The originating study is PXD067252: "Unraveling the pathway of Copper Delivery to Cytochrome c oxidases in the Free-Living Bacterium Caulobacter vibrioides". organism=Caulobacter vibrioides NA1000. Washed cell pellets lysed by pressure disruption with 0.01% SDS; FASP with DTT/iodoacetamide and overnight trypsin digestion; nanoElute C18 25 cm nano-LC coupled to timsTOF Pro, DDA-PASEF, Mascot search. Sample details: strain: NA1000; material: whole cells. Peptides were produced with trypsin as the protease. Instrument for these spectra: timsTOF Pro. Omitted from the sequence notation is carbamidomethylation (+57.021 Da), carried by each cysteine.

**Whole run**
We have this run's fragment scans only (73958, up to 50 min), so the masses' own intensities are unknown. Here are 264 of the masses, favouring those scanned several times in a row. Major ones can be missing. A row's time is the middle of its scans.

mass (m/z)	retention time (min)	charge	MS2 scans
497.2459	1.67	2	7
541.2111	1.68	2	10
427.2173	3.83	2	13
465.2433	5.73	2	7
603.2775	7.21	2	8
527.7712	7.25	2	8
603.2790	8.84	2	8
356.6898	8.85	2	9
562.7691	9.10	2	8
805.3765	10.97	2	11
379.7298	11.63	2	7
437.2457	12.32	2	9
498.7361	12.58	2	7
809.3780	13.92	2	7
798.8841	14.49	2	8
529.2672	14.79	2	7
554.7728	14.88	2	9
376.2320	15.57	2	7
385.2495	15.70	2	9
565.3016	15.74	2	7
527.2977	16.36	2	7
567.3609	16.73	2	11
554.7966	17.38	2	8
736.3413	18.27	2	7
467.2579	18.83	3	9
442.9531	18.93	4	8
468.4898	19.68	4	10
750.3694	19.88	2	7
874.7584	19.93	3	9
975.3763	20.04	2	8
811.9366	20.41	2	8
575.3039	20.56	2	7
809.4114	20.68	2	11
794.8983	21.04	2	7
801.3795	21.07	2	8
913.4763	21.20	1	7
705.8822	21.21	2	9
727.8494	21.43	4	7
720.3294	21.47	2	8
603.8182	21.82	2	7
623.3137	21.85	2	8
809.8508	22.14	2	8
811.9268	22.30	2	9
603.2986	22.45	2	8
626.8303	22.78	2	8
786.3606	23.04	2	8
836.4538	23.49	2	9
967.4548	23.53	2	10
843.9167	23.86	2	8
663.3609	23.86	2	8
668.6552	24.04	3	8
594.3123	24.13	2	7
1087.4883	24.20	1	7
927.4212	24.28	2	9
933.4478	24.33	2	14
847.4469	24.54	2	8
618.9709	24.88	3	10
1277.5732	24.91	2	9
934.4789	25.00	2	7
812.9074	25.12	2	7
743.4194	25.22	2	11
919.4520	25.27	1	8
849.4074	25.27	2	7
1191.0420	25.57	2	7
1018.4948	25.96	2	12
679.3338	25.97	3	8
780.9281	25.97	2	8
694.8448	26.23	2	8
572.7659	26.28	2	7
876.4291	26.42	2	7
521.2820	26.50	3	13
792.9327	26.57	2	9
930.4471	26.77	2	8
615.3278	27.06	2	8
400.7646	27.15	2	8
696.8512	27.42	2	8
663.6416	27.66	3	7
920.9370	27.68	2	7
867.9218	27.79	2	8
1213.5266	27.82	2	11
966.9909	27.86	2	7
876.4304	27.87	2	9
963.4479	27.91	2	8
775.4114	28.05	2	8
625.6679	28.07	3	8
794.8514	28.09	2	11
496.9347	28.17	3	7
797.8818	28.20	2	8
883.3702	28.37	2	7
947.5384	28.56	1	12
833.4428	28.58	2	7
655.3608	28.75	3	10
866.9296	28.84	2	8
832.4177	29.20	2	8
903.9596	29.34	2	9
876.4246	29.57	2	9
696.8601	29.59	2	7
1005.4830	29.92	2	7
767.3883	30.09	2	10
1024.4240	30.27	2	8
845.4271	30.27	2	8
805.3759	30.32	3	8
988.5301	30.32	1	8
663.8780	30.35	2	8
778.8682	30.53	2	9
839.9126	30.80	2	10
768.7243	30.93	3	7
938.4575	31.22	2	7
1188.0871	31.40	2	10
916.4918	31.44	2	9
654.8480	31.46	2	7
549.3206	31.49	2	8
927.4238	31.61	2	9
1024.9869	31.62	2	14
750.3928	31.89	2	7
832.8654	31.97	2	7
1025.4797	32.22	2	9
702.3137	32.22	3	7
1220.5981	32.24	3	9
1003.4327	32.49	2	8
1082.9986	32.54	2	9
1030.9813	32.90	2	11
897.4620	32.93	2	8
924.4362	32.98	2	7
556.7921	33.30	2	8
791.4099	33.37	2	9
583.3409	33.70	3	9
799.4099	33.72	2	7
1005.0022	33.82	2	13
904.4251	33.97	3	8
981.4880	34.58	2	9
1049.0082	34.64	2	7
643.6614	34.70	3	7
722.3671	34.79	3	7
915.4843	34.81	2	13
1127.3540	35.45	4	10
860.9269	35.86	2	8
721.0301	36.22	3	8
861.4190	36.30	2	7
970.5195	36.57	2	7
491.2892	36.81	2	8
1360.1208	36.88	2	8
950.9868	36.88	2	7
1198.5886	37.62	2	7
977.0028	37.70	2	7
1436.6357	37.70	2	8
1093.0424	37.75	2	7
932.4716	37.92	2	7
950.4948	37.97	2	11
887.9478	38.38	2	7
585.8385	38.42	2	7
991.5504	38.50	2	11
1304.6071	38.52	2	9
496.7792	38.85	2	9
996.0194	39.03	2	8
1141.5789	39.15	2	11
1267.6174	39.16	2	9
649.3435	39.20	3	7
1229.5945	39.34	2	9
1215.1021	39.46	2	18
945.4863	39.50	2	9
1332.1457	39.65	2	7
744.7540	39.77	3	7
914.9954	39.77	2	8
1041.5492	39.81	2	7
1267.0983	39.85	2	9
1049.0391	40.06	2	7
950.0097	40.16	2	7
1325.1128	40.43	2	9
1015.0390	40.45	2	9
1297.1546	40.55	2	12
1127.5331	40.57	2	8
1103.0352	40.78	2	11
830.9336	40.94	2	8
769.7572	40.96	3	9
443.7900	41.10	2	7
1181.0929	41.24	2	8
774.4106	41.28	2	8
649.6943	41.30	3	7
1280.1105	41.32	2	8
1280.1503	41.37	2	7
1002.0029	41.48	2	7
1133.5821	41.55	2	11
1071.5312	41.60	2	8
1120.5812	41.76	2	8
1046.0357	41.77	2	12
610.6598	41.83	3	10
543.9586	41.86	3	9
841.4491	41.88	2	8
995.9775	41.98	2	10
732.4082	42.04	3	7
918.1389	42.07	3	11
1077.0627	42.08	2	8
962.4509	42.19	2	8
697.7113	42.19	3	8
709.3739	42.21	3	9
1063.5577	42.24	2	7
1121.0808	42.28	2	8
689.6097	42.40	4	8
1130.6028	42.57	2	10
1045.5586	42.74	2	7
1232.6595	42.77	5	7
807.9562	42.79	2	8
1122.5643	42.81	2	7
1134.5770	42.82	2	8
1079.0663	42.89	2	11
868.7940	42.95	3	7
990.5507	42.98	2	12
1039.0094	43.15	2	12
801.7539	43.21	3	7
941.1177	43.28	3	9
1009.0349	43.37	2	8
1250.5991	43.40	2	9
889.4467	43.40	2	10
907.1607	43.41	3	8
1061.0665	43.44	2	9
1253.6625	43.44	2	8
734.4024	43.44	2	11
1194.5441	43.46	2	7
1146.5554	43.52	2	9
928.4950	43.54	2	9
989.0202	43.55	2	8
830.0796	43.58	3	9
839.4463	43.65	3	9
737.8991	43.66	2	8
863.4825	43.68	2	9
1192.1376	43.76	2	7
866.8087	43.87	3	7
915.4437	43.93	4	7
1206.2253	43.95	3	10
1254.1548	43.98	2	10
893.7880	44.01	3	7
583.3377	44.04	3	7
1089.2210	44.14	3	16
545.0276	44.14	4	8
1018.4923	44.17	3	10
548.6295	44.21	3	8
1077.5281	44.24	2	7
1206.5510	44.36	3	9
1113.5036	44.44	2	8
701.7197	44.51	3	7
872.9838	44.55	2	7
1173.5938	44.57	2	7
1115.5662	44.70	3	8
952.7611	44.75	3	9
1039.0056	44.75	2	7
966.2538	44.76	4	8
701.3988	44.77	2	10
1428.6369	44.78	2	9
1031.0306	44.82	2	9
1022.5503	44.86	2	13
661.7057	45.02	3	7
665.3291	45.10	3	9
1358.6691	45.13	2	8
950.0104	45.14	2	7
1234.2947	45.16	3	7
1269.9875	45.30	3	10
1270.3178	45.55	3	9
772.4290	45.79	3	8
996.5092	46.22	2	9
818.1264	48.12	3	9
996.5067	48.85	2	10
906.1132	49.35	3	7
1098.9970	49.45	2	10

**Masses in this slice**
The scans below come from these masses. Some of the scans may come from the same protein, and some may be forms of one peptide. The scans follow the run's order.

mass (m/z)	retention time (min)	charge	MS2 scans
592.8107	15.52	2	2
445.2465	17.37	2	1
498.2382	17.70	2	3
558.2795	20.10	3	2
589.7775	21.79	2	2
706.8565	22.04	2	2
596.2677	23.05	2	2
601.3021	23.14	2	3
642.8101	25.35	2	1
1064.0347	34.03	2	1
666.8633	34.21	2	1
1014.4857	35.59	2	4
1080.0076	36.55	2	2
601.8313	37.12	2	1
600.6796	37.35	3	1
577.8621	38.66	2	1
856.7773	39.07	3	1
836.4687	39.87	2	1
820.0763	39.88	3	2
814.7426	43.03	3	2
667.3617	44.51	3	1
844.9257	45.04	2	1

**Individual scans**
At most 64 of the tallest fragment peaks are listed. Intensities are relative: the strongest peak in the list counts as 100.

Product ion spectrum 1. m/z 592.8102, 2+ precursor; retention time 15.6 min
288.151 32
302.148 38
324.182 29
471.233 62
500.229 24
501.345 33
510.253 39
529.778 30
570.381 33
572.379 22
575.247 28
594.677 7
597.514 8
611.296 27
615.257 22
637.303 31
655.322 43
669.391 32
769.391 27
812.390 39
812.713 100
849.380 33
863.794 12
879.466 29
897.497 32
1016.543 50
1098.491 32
Peak identities: 570.381: y5, 288.151: b2 +MR, 500.229: b4 +PD, 615.257: b5 +D, 471.233: b8(2+) +VAR, 879.466: y8-H2O
Leading candidate: MRPDDVARPK (0.90)

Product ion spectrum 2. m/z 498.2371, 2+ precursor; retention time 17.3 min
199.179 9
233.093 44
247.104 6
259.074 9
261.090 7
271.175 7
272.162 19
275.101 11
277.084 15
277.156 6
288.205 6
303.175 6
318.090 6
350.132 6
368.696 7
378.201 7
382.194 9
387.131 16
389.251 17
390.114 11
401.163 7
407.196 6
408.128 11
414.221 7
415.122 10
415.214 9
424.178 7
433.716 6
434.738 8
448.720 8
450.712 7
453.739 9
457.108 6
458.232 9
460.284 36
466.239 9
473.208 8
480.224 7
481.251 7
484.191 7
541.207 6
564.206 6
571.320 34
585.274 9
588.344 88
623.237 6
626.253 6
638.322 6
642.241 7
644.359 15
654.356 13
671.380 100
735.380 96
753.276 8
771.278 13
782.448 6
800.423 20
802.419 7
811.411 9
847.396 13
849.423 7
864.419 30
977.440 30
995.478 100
Peak identities: 288.205: y2 +LR, 389.251: y3 +T, 460.284: y4 +A, 588.344: y5 +Q, 735.380: y6 +M(ox), 864.419: y7 +E, 261.090: b2 +ME, 408.128: b3 +M(ox), 271.175: y2-NH3, 571.320: y5-NH3, 671.380: y6-CH4SO, 800.423: y7-CH4SO, 847.396: y7-NH3, 390.114: b3-H2O, 233.093: a2, 466.239: precursor-CH4SO(2+)
Leading candidate: MEM(ox)QATLR (0.99)

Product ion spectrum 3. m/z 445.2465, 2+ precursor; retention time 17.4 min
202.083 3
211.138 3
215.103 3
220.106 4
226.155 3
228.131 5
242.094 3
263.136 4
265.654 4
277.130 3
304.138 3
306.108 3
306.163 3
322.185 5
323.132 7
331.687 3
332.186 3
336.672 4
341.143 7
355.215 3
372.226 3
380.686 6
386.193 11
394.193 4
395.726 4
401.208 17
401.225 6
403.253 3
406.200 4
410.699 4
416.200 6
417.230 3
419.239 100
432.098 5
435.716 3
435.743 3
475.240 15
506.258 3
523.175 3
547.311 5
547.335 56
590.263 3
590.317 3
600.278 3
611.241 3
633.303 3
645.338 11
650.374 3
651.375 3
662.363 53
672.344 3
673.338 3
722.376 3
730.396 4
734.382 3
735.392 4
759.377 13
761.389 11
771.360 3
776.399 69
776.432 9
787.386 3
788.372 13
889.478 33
Peak identities: 322.185: y2 +FR, 419.239: y3 +P, 547.335: y4 +K, 662.363: y5 +D, 331.687: y5(2+), 776.399: y6 +N, 228.131: b2 +LN, 401.225: y3-H2O, 265.654: y4-NH3(2+), 645.338: y5-NH3, 759.377: y6-NH3, 226.155: internal KP
Leading candidate: LNDKPFR (0.99)

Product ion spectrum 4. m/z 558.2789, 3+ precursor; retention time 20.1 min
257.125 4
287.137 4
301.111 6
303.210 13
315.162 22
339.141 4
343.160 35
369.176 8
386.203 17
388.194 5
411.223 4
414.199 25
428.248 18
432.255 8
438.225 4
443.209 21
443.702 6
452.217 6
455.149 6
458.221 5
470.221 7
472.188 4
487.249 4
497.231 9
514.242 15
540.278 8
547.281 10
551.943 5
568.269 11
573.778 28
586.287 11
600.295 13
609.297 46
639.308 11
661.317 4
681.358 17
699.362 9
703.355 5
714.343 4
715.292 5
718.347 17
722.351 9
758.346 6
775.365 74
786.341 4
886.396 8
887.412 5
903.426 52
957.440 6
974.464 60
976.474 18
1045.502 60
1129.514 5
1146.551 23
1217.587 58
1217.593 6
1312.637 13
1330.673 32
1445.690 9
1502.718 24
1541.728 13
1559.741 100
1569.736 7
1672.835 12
Peak identities: 303.210: y2 +KR, 432.255: y3 +E, 547.281: y4 +D, 661.317: y5 +N, 718.347: y6 +G, 775.365: y7 +G, 903.426: y8 +Q, 452.217: y8(2+), 974.464: y9 +A, 1045.502: y10 +A, 1146.551: y11 +T, 573.778: y11(2+), 1217.587: y12 +A, 609.297: y12(2+), 1330.673: y13 +I, 1445.690: y14 +D, 1502.718: y15 +G, 1559.741: y16 +G, 343.160: b4, 699.362: b8, 758.346: y7-NH3, 886.396: y8-NH3, 443.209: y8-H2O(2+), 443.702: y8-NH3(2+), 957.440: y9-NH3, 514.242: y10-H2O(2+), 1129.514: y11-NH3, 600.295: y12-H2O(2+), 714.343: y14-H2O(2+), 1541.728: y16-H2O, 681.358: b8-H2O, 257.125: internal AQG
Leading candidate: IGGDIATAAQGGNDEKR (0.99)

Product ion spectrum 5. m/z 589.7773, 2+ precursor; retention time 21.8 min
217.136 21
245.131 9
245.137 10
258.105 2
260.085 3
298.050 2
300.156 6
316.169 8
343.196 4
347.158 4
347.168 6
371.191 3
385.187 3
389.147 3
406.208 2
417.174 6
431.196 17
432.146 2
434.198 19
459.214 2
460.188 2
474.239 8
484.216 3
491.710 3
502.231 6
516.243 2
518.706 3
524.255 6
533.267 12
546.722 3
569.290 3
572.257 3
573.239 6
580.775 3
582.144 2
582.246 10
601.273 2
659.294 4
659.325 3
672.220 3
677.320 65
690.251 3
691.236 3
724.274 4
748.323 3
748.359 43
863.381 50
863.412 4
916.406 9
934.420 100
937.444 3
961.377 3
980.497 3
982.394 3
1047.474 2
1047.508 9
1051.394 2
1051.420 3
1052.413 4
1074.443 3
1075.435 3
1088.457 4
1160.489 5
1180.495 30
Peak identities: 347.168: y3 +GDR, 434.198: y4 +S, 533.267: y5 +V, 677.320: y7 +SG, 748.359: y8 +A, 863.381: y9 +D, 934.420: y10 +A, 1047.508: y11 +L, 524.255: y11(2+), 245.131: b2 +ML, 316.169: b3 +A, 431.196: b4 +D, 502.231: b5 +A, 417.174: y4-NH3, 516.243: y5-NH3, 916.406: y10-H2O, 484.216: b5-H2O, 217.136: a2, 474.239: a5, 580.775: precursor-H2O(2+), 260.085: internal SGD, 300.156: internal LAD, 371.191: internal LADA
Leading candidate: MLADASGVSGDR (0.99)

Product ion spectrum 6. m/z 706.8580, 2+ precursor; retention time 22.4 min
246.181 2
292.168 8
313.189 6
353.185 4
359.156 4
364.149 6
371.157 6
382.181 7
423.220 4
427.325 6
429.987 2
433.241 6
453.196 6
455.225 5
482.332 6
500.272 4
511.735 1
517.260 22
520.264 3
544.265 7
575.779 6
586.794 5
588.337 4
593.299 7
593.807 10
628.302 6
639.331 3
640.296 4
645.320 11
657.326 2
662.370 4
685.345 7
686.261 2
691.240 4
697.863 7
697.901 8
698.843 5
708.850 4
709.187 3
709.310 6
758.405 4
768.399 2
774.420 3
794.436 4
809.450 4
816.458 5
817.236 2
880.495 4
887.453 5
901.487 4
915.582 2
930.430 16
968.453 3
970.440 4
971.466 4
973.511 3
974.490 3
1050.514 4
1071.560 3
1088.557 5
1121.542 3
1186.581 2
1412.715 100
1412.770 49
Peak identities: 517.260: y5, 645.320: y6 +Q, 758.405: y7 +I, 887.453: y8 +E, 1050.514: y9 +Y, 1121.542: y10 +A, 292.168: b2 +KY, 768.399: b6, 628.302: y6-NH3, 697.863: precursor-H2O(2+), 1412.715: precursor
Leading candidate: KYAYEIQPDGTK (0.99)

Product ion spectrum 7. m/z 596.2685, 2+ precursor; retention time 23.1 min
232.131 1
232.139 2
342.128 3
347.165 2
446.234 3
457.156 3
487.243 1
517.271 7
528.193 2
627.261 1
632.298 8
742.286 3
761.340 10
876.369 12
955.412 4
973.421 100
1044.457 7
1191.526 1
Peak identities: 232.139: y2 +GR, 347.165: y3 +D, 446.234: y4 +V, 517.271: y5 +A, 632.298: y6 +D, 761.340: y7 +E, 876.369: y8 +D, 973.421: y9 +P, 1044.457: y10 +A, 955.412: y9-H2O, 1191.526: precursor, 342.128: internal PDE, 457.156: internal PDED, 528.193: internal PDEDA, 627.261: internal PDEDAV
Leading candidate: FAPDEDAVDGR (0.99)

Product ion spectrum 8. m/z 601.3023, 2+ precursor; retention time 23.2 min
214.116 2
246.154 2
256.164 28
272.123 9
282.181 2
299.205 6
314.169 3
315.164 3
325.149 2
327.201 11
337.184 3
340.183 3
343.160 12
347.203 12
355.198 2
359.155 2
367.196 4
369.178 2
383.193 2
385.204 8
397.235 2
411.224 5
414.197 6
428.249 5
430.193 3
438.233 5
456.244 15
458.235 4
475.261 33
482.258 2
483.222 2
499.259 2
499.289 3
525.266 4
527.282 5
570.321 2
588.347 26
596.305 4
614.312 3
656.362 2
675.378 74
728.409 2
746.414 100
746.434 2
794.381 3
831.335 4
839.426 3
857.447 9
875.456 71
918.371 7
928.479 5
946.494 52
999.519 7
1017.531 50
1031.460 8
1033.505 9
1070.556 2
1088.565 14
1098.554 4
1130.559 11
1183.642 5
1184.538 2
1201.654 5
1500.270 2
Peak identities: 246.154: y2 +AR, 794.381: y7, 1033.505: y10 +PAA, 1130.559: y11 +P, 337.184: b4
Leading candidate: APPAANVGDYAR (0.90)
Further peaks fit a co-eluting peptide: LAAAEASIQTAR (2+), giving 256.164: b3, 327.201: b4, 347.203: y3, 456.244: b5, 475.261: y4, 527.282: b6, 588.347: y5, 614.312: b7, 675.378: y6, 746.414: y7, 875.456: y8, 946.494: y9, 1017.531: y10, 1088.565: y11

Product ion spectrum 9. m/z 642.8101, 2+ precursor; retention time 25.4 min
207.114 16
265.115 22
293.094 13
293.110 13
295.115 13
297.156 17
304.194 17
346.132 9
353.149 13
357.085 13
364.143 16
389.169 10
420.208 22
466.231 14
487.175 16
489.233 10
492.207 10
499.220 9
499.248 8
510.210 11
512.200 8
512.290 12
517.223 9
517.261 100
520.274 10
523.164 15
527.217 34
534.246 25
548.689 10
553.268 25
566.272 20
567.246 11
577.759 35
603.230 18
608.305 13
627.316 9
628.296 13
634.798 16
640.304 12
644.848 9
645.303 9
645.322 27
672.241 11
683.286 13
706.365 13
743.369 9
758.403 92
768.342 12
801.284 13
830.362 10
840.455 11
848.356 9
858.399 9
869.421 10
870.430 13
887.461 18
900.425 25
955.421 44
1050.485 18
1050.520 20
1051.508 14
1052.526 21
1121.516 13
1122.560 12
Against scan 6, this peptide measures about 128.10 Da lighter. Recurring here: scan 6's y5, y6, y7, y8 and y9. Moved by the same mass: that scan's b6 to 640.304 (b5 here).
Peak identities: 420.208: y4, 517.261: y5 +P, 645.322: y6 +Q, 758.403: y7 +I, 887.461: y8 +E, 1050.520: y9 +Y, 527.217: b4, 640.304: b5 +I, 768.342: b6 +Q, 499.248: y5-H2O, 627.316: y6-H2O, 628.296: y6-NH3, 869.421: y8-H2O, 870.430: y8-NH3, 207.114: a2, 499.220: a4
Leading candidate: YAYEIQPDGTK (0.99)

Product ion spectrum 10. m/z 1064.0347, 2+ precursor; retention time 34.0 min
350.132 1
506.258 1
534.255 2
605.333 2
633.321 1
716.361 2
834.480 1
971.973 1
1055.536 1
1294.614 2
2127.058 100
Peak identities: 834.480: y7, 1294.614: y11, 971.973: y17(2+), 534.255: b5, 633.321: b6 +V, 716.361: b7-H2O, 506.258: a5, 1055.536: precursor-NH3(2+), 2127.058: precursor
Leading candidate: ALGEYVTVTDEDGRPLTYK (0.90)

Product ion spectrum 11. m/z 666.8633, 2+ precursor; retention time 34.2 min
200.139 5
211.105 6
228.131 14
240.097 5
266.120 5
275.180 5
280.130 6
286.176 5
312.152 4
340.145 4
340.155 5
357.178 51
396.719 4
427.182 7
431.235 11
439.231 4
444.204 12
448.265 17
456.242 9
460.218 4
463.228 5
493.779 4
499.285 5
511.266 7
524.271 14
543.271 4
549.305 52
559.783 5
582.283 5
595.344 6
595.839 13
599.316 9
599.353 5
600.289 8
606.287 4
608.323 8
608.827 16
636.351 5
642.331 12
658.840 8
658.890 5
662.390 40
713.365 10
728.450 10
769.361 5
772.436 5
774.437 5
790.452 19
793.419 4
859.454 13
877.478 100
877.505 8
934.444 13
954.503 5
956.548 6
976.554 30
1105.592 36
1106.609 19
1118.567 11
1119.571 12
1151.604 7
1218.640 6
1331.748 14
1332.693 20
Peak identities: 448.265: y4, 549.305: y5 +T, 662.390: y6 +I, 790.452: y7 +Q, 877.478: y8 +S, 976.554: y9 +V, 1105.592: y10 +E, 228.131: b2 +VQ, 357.178: b3 +E, 456.242: b4 +V, 543.271: b5 +S, 431.235: y4-NH3, 772.436: y7-H2O, 859.454: y8-H2O, 608.323: y11-H2O(2+), 608.827: y11-NH3(2+), 211.105: b2-NH3, 340.145: b3-NH3, 200.139: a2
Leading candidate: VQEVSQITMGLK (0.99)

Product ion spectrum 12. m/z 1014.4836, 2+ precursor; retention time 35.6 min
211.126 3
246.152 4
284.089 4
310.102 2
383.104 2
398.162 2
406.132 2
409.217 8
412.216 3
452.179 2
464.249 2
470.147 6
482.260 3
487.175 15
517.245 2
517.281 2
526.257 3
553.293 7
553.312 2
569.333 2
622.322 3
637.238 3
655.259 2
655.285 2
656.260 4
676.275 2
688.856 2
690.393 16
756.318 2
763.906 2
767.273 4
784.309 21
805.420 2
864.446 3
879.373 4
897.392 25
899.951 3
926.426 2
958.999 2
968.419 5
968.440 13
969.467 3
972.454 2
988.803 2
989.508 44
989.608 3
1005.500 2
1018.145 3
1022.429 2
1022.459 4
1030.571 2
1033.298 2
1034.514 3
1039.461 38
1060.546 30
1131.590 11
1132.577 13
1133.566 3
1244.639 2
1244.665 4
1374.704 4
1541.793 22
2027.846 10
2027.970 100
Peak identities: 246.152: y2 +AR, 409.217: y3 +Y, 690.393: y6 +PAL, 805.420: y7 +D, 989.508: y9 +PS, 1060.546: y10 +A, 1131.590: y11 +A, 1244.665: y12 +I, 1541.793: y15 +PAE, 864.446: y17(2+) +AD, 487.175: b5, 655.259: b7 +PA, 784.309: b8 +E, 897.392: b9 +I, 968.440: b10 +A, 1039.461: b11 +A, 284.089: b3-NH3, 470.147: b5-NH3, 767.273: b8-NH3, 879.373: b9-H2O, 1022.429: b11-NH3, 756.318: a8, 1005.500: precursor-H2O(2+), 2027.970: precursor, 482.260: internal PAEIA, 553.293: internal PAEIAA
Leading candidate: NADADPAEIAAPSDPALYAR (0.99)

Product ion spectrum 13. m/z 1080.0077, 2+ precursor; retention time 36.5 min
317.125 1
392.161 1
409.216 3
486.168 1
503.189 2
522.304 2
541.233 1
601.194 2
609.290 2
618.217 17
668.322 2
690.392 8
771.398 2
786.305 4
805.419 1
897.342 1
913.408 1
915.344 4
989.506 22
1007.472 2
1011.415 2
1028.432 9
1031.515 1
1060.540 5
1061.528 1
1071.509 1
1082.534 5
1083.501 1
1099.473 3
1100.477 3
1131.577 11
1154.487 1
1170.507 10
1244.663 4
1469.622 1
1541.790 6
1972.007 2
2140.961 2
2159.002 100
Compared with scan 12, this peptide measures about 131.05 Da heavier. Recurring here: that scan's y3, y6, y7, y9, y10, y11, y12 and y15. Shifted by that mass: scan 12's b5 to 618.217 (b6 here), b7 to 786.305 (b8 here), b8 to 915.344 (b9 here), b9 to 1028.432 (b10 here), b10 to 1099.473 (b11 here).
Peak identities: 409.216: y3 +YAR, 522.304: y4 +L, 690.392: y6 +PA, 805.419: y7 +D, 989.506: y9 +PS, 1060.540: y10 +A, 1131.577: y11 +A, 1244.663: y12 +I, 1541.790: y15 +PAE, 771.398: y15(2+), 317.125: b3 +MNA, 503.189: b5 +DA, 618.217: b6 +D, 786.305: b8 +PA, 915.344: b9 +E, 1028.432: b10 +I, 1099.473: b11 +A, 1170.507: b12 +A, 1469.622: b15 +PSD, 486.168: b5-NH3, 601.194: b6-NH3, 897.342: b9-H2O, 1011.415: b10-NH3, 2159.002: precursor
Leading candidate: MNADADPAEIAAPSDPALYAR (0.99)

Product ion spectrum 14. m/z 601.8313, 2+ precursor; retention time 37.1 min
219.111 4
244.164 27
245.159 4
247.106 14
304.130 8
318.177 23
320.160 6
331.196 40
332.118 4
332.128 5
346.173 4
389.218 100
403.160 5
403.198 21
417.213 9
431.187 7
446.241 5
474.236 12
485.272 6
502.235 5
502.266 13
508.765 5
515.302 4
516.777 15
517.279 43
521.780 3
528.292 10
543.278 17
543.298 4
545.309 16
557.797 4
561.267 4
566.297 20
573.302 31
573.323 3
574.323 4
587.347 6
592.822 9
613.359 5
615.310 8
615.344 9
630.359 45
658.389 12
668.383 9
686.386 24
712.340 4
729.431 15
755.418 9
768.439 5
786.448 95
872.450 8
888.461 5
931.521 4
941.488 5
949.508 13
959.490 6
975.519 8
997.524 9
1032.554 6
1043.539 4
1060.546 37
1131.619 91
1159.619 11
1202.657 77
Peak identities: no assignments
Leading candidate: no confident match

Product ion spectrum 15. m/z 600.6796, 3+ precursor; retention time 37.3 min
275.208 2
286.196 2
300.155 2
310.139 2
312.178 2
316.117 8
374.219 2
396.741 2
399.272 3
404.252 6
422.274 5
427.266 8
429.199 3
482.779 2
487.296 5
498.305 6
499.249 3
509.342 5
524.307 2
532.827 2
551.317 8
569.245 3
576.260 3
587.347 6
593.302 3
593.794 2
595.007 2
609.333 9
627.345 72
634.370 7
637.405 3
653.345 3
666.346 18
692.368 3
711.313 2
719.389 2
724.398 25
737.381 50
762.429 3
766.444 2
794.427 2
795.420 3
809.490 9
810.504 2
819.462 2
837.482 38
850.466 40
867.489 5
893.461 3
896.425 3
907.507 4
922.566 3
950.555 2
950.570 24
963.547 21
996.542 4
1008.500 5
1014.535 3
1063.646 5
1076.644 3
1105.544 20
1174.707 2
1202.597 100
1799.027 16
Peak identities: 275.208: y2 +KK, 422.274: y3 +F, 551.317: y4 +E, 666.346: y5 +D, 737.381: y6 +A, 850.466: y7 +L, 963.547: y8 +L, 1076.644: y9 +I, 587.347: y10(2+) +P, 427.266: b4, 498.305: b5 +A, 627.345: b6 +E, 724.398: b7 +P, 837.482: b8 +I, 950.570: b9 +L, 1063.646: b10 +L, 609.333: b6-H2O, 399.272: a4, 809.490: a8, 922.566: a9, 595.007: precursor-NH3(3+), 300.155: internal LAD, 429.199: internal LADE
Leading candidate: KGQLAEPILLADEFKK (0.99)

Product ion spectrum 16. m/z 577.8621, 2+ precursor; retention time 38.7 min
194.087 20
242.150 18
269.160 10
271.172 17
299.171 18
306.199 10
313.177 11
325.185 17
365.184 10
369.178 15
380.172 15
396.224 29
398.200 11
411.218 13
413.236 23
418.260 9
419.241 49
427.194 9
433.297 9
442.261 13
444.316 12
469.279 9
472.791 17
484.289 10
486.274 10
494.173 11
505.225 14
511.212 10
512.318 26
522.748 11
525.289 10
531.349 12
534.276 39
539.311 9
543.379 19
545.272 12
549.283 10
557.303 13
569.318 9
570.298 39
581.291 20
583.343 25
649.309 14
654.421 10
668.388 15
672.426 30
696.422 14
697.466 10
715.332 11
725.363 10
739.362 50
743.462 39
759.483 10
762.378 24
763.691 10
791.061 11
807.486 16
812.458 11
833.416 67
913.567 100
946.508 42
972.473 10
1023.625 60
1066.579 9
Peak identities: 444.316: y4, 543.379: y5 +V, 672.426: y6 +E, 743.462: y7 +A, 913.567: y9 +GL, 242.150: b2 +LQ, 299.171: b3 +G, 654.421: y6-H2O, 271.172: a3, 413.236: internal LAEV
Leading candidate: LQGLAEVIIAK (0.99)

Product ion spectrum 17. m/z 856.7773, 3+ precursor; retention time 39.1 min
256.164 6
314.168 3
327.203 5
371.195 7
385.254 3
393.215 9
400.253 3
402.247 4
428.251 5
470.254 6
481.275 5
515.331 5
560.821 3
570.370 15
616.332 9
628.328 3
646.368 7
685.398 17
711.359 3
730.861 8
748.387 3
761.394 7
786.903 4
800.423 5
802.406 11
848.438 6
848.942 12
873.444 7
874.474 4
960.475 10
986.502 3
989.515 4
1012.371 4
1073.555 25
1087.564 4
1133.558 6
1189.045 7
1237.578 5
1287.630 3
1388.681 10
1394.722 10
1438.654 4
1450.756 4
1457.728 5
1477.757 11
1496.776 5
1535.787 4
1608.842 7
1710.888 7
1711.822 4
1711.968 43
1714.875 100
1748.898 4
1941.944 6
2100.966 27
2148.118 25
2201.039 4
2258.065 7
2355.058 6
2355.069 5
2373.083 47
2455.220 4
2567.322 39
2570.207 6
Peak identities: 616.332: y6, 802.406: y8 +GE, 873.444: y9 +A, 960.475: y10 +S, 1073.555: y11 +I, 2148.118: y20, 2455.220: y23 +SGY, 1394.722: b12, 748.387: b13(2+) +T, 1608.842: b14 +I, 848.438: b15(2+) +S, 1477.757: b13-H2O, 1748.898: b16-H2O, 314.168: internal EAL, 371.195: internal GEAL
Leading candidate: LSGYPLHVVHQYTISAGEALDAAR (0.90)

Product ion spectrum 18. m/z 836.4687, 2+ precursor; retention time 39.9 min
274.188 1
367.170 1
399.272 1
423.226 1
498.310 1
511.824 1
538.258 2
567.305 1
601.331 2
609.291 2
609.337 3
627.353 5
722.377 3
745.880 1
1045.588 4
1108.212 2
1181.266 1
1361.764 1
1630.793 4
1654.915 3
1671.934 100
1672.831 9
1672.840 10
Compared with scan 15, the neutral mass is about 128.09 Da lighter. Shared peaks include scan 15's b5 and b6. Moved by the same mass: that scan's y4 to 423.226 (y3 here), y5 to 538.258 (y4 here), y6 to 609.291 (y5 here), y7 to 722.377 (y6 here).
Peak identities: 423.226: y3 +EFK, 538.258: y4 +D, 609.291: y5 +A, 722.377: y6 +L, 1045.588: y9 +PIL, 498.310: b5, 627.353: b6 +E, 609.337: b6-H2O, 1361.764: b13-NH3, 1671.934: precursor
Leading candidate: KGQLAEPILLADEFK (0.90)

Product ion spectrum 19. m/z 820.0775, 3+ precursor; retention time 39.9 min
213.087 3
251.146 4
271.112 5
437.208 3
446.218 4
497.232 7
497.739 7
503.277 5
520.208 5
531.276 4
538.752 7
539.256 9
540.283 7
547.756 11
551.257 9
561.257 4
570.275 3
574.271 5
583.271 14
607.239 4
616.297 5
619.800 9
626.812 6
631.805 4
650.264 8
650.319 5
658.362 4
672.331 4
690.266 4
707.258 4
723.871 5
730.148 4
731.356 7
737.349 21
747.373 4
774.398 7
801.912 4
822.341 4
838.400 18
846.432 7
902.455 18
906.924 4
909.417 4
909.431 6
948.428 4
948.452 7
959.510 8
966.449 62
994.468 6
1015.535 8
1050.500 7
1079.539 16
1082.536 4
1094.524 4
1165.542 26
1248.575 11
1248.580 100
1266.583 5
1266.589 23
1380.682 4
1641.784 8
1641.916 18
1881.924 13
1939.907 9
Peak identities: 503.277: y4, 650.319: y5 +M(ox), 737.349: y6 +S, 838.400: y7 +T, 909.431: y8 +A, 966.449: y9 +G, 1079.539: y10 +I, 540.283: y10(2+), 650.264: b5, 497.232: b8(2+) +PFV, 1094.524: b9 +T, 547.756: b9(2+), 1165.542: b10 +A, 583.271: b10(2+), 1266.589: b11 +T, 446.218: y8-H2O(2+), 902.455: y9-CH4SO, 948.452: y9-H2O, 1015.535: y10-CH4SO, 531.276: y10-H2O(2+), 774.398: y15-NH3(2+), 538.752: b9-H2O(2+), 574.271: b10-H2O(2+), 1248.580: b11-H2O, 801.912: b15-H2O(2+)
Leading candidate: FCDARPFVTATIIGATSM(ox)DQLK (0.99)

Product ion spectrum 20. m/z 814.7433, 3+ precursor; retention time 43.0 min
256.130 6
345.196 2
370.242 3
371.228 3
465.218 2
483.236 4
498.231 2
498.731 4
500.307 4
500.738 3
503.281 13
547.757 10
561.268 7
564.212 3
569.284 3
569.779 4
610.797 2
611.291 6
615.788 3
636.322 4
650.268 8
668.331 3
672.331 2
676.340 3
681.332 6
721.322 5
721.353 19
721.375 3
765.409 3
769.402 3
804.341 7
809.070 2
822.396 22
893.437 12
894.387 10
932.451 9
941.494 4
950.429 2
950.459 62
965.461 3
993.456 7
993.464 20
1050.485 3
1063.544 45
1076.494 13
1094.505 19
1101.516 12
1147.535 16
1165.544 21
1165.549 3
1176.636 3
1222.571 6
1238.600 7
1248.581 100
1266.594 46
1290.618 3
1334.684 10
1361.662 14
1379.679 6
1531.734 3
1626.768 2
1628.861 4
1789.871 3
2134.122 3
Relative to scan 19, the neutral mass is about 16.00 Da lighter. Shared peaks include that scan's b5, b9, b9(2+), b10, b11 and y4. Shifted by that mass: scan 19's y6 to 721.353, y7 to 822.396, y8 to 893.437, y9 to 950.459, y10 to 1063.544.
Peak identities: 503.281: y4, 721.353: y6 +SM, 822.396: y7 +T, 893.437: y8 +A, 950.459: y9 +G, 1063.544: y10 +I, 1176.636: y11 +I, 650.268: b5, 894.387: b7 +PF, 993.464: b8 +V, 1094.505: b9 +T, 547.757: b9(2+), 1165.544: b10 +A, 1266.594: b11 +T, 1379.679: b12 +I, 370.242: y3-H2O, 371.228: y3-NH3, 932.451: y9-H2O, 1076.494: b9-H2O, 1147.535: b10-H2O, 1248.581: b11-H2O, 1361.662: b12-H2O, 681.332: b12-H2O(2+), 965.461: a8, 1238.600: a11, 809.070: precursor-NH3(3+)
Leading candidate: FCDARPFVTATIIGATSMDQLK (0.99)

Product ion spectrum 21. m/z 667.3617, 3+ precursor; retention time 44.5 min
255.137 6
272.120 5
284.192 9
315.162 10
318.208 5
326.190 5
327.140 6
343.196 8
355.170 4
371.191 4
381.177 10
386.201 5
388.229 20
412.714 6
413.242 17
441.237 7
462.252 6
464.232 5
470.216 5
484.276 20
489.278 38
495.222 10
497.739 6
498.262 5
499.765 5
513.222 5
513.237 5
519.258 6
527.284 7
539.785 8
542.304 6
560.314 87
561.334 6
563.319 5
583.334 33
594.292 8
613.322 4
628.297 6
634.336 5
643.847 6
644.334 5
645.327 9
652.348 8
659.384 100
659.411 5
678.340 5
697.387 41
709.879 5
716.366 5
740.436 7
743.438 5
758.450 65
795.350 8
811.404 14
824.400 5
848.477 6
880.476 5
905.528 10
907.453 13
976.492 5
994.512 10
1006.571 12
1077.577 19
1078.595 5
Peak identities: 388.229: y4, 489.278: y5 +T, 560.314: y6 +A, 659.384: y7 +V, 758.450: y8 +V, 905.528: y9 +F, 1006.571: y10 +T, 652.348: y13(2+) +PAE, 284.192: b3 +AVL, 413.242: b4 +E, 484.276: b5 +A, 583.334: b6 +V, 697.387: b7 +N, 994.512: b10 +PAE, 542.304: y6-H2O, 740.436: y8-H2O, 643.847: y13-NH3(2+), 976.492: b10-H2O, 1077.577: b11-H2O, 343.196: internal VATA, 645.327: internal PAETFV
Leading candidate: AVLEAVNPAETFVVATAAAR (0.99)

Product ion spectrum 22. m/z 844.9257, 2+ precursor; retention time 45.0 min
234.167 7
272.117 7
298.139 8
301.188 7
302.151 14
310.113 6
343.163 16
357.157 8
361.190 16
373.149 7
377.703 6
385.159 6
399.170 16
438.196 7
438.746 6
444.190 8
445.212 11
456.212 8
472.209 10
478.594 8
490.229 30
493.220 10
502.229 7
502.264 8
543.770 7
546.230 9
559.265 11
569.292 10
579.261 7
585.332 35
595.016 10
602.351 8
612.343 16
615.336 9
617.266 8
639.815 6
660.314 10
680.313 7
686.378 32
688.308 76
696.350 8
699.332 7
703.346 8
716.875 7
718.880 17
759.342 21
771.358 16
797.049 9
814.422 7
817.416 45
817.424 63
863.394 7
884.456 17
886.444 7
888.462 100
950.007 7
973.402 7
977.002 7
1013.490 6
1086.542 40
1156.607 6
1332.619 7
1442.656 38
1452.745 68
Peak identities: no assignments
Leading candidate: unidentified

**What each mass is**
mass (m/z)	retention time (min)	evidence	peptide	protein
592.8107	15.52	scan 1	MRPDDVARPK	Transporter, major facilitator superfamily (A0A0H3C9P4)
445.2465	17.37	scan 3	LNDKPFR	Zinc metalloprotease (A0A0H3C5H5)
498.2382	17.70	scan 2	MEM(ox)QATLR	DUF6249 domain-containing protein (A0A0H3ICS3)
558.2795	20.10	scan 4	IGGDIATAAQGGNDEKR	Replicative DNA helicase (A0A0H3C7A8)
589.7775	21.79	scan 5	MLADASGVSGDR	Replicative DNA helicase (A0A0H3C7A8)
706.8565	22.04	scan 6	KYAYEIQPDGTK	Replicative DNA helicase (A0A0H3C7A8)
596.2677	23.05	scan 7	FAPDEDAVDGR	Uncharacterized protein (A0A0H3C9L7)
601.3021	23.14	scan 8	APPAANVGDYAR	Replicative DNA helicase (A0A0H3C7A8)
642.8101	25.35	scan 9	YAYEIQPDGTK	Replicative DNA helicase (A0A0H3C7A8)
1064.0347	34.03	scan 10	ALGEYVTVTDEDGRPLTYK	Uncharacterized protein (A0A0H3C9L7)
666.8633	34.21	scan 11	VQEVSQITMGLK	Replicative DNA helicase (A0A0H3C7A8)
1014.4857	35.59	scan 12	NADADPAEIAAPSDPALYAR	Inner membrane protein (A0A0H3C2N3)
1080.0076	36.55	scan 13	MNADADPAEIAAPSDPALYAR	Inner membrane protein (A0A0H3C2N3)
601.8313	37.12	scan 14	unassigned	-
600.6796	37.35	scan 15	KGQLAEPILLADEFKK	Replicative DNA helicase (A0A0H3C7A8)
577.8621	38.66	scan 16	LQGLAEVIIAK	Replicative DNA helicase (A0A0H3C7A8)
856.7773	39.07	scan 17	LSGYPLHVVHQYTISAGEALDAAR	ppx1
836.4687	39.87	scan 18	KGQLAEPILLADEFK	Replicative DNA helicase (A0A0H3C7A8)
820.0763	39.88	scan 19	FCDARPFVTATIIGATSM(ox)DQLK	Tas protein (A0A0H3CEA3)
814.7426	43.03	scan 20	FCDARPFVTATIIGATSMDQLK	Tas protein (A0A0H3CEA3)
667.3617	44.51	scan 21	AVLEAVNPAETFVVATAAAR	ppx1
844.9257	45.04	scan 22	unassigned	-

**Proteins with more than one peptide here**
- Scans 4, 5, 6, 8, 9, 11, 15, 16 and 18: 9 peptides of Replicative DNA helicase (CCNA_01737, A0A0H3C7A8). These scans cover residues 75-90, 110-121, 135-151, 248-259, 283-294, 369-380 and 458-468 of its 507 residues.
- Scans 7 and 10: 2 peptides of Uncharacterized protein (CCNA_01520, A0A0H3C9L7). These scans cover residues 56-66 and 98-116 of its 124 residues.
- Scans 12 and 13: 2 peptides of Inner membrane protein (CCNA_00072, A0A0H3C2N3). These scans cover residues 1-21 of its 298 residues.
- Scans 17 and 21: 2 peptides of Exopolyphosphatase (ppx1, A0A0H3C928). These scans cover residues 70-89 and 219-242 of its 499 residues.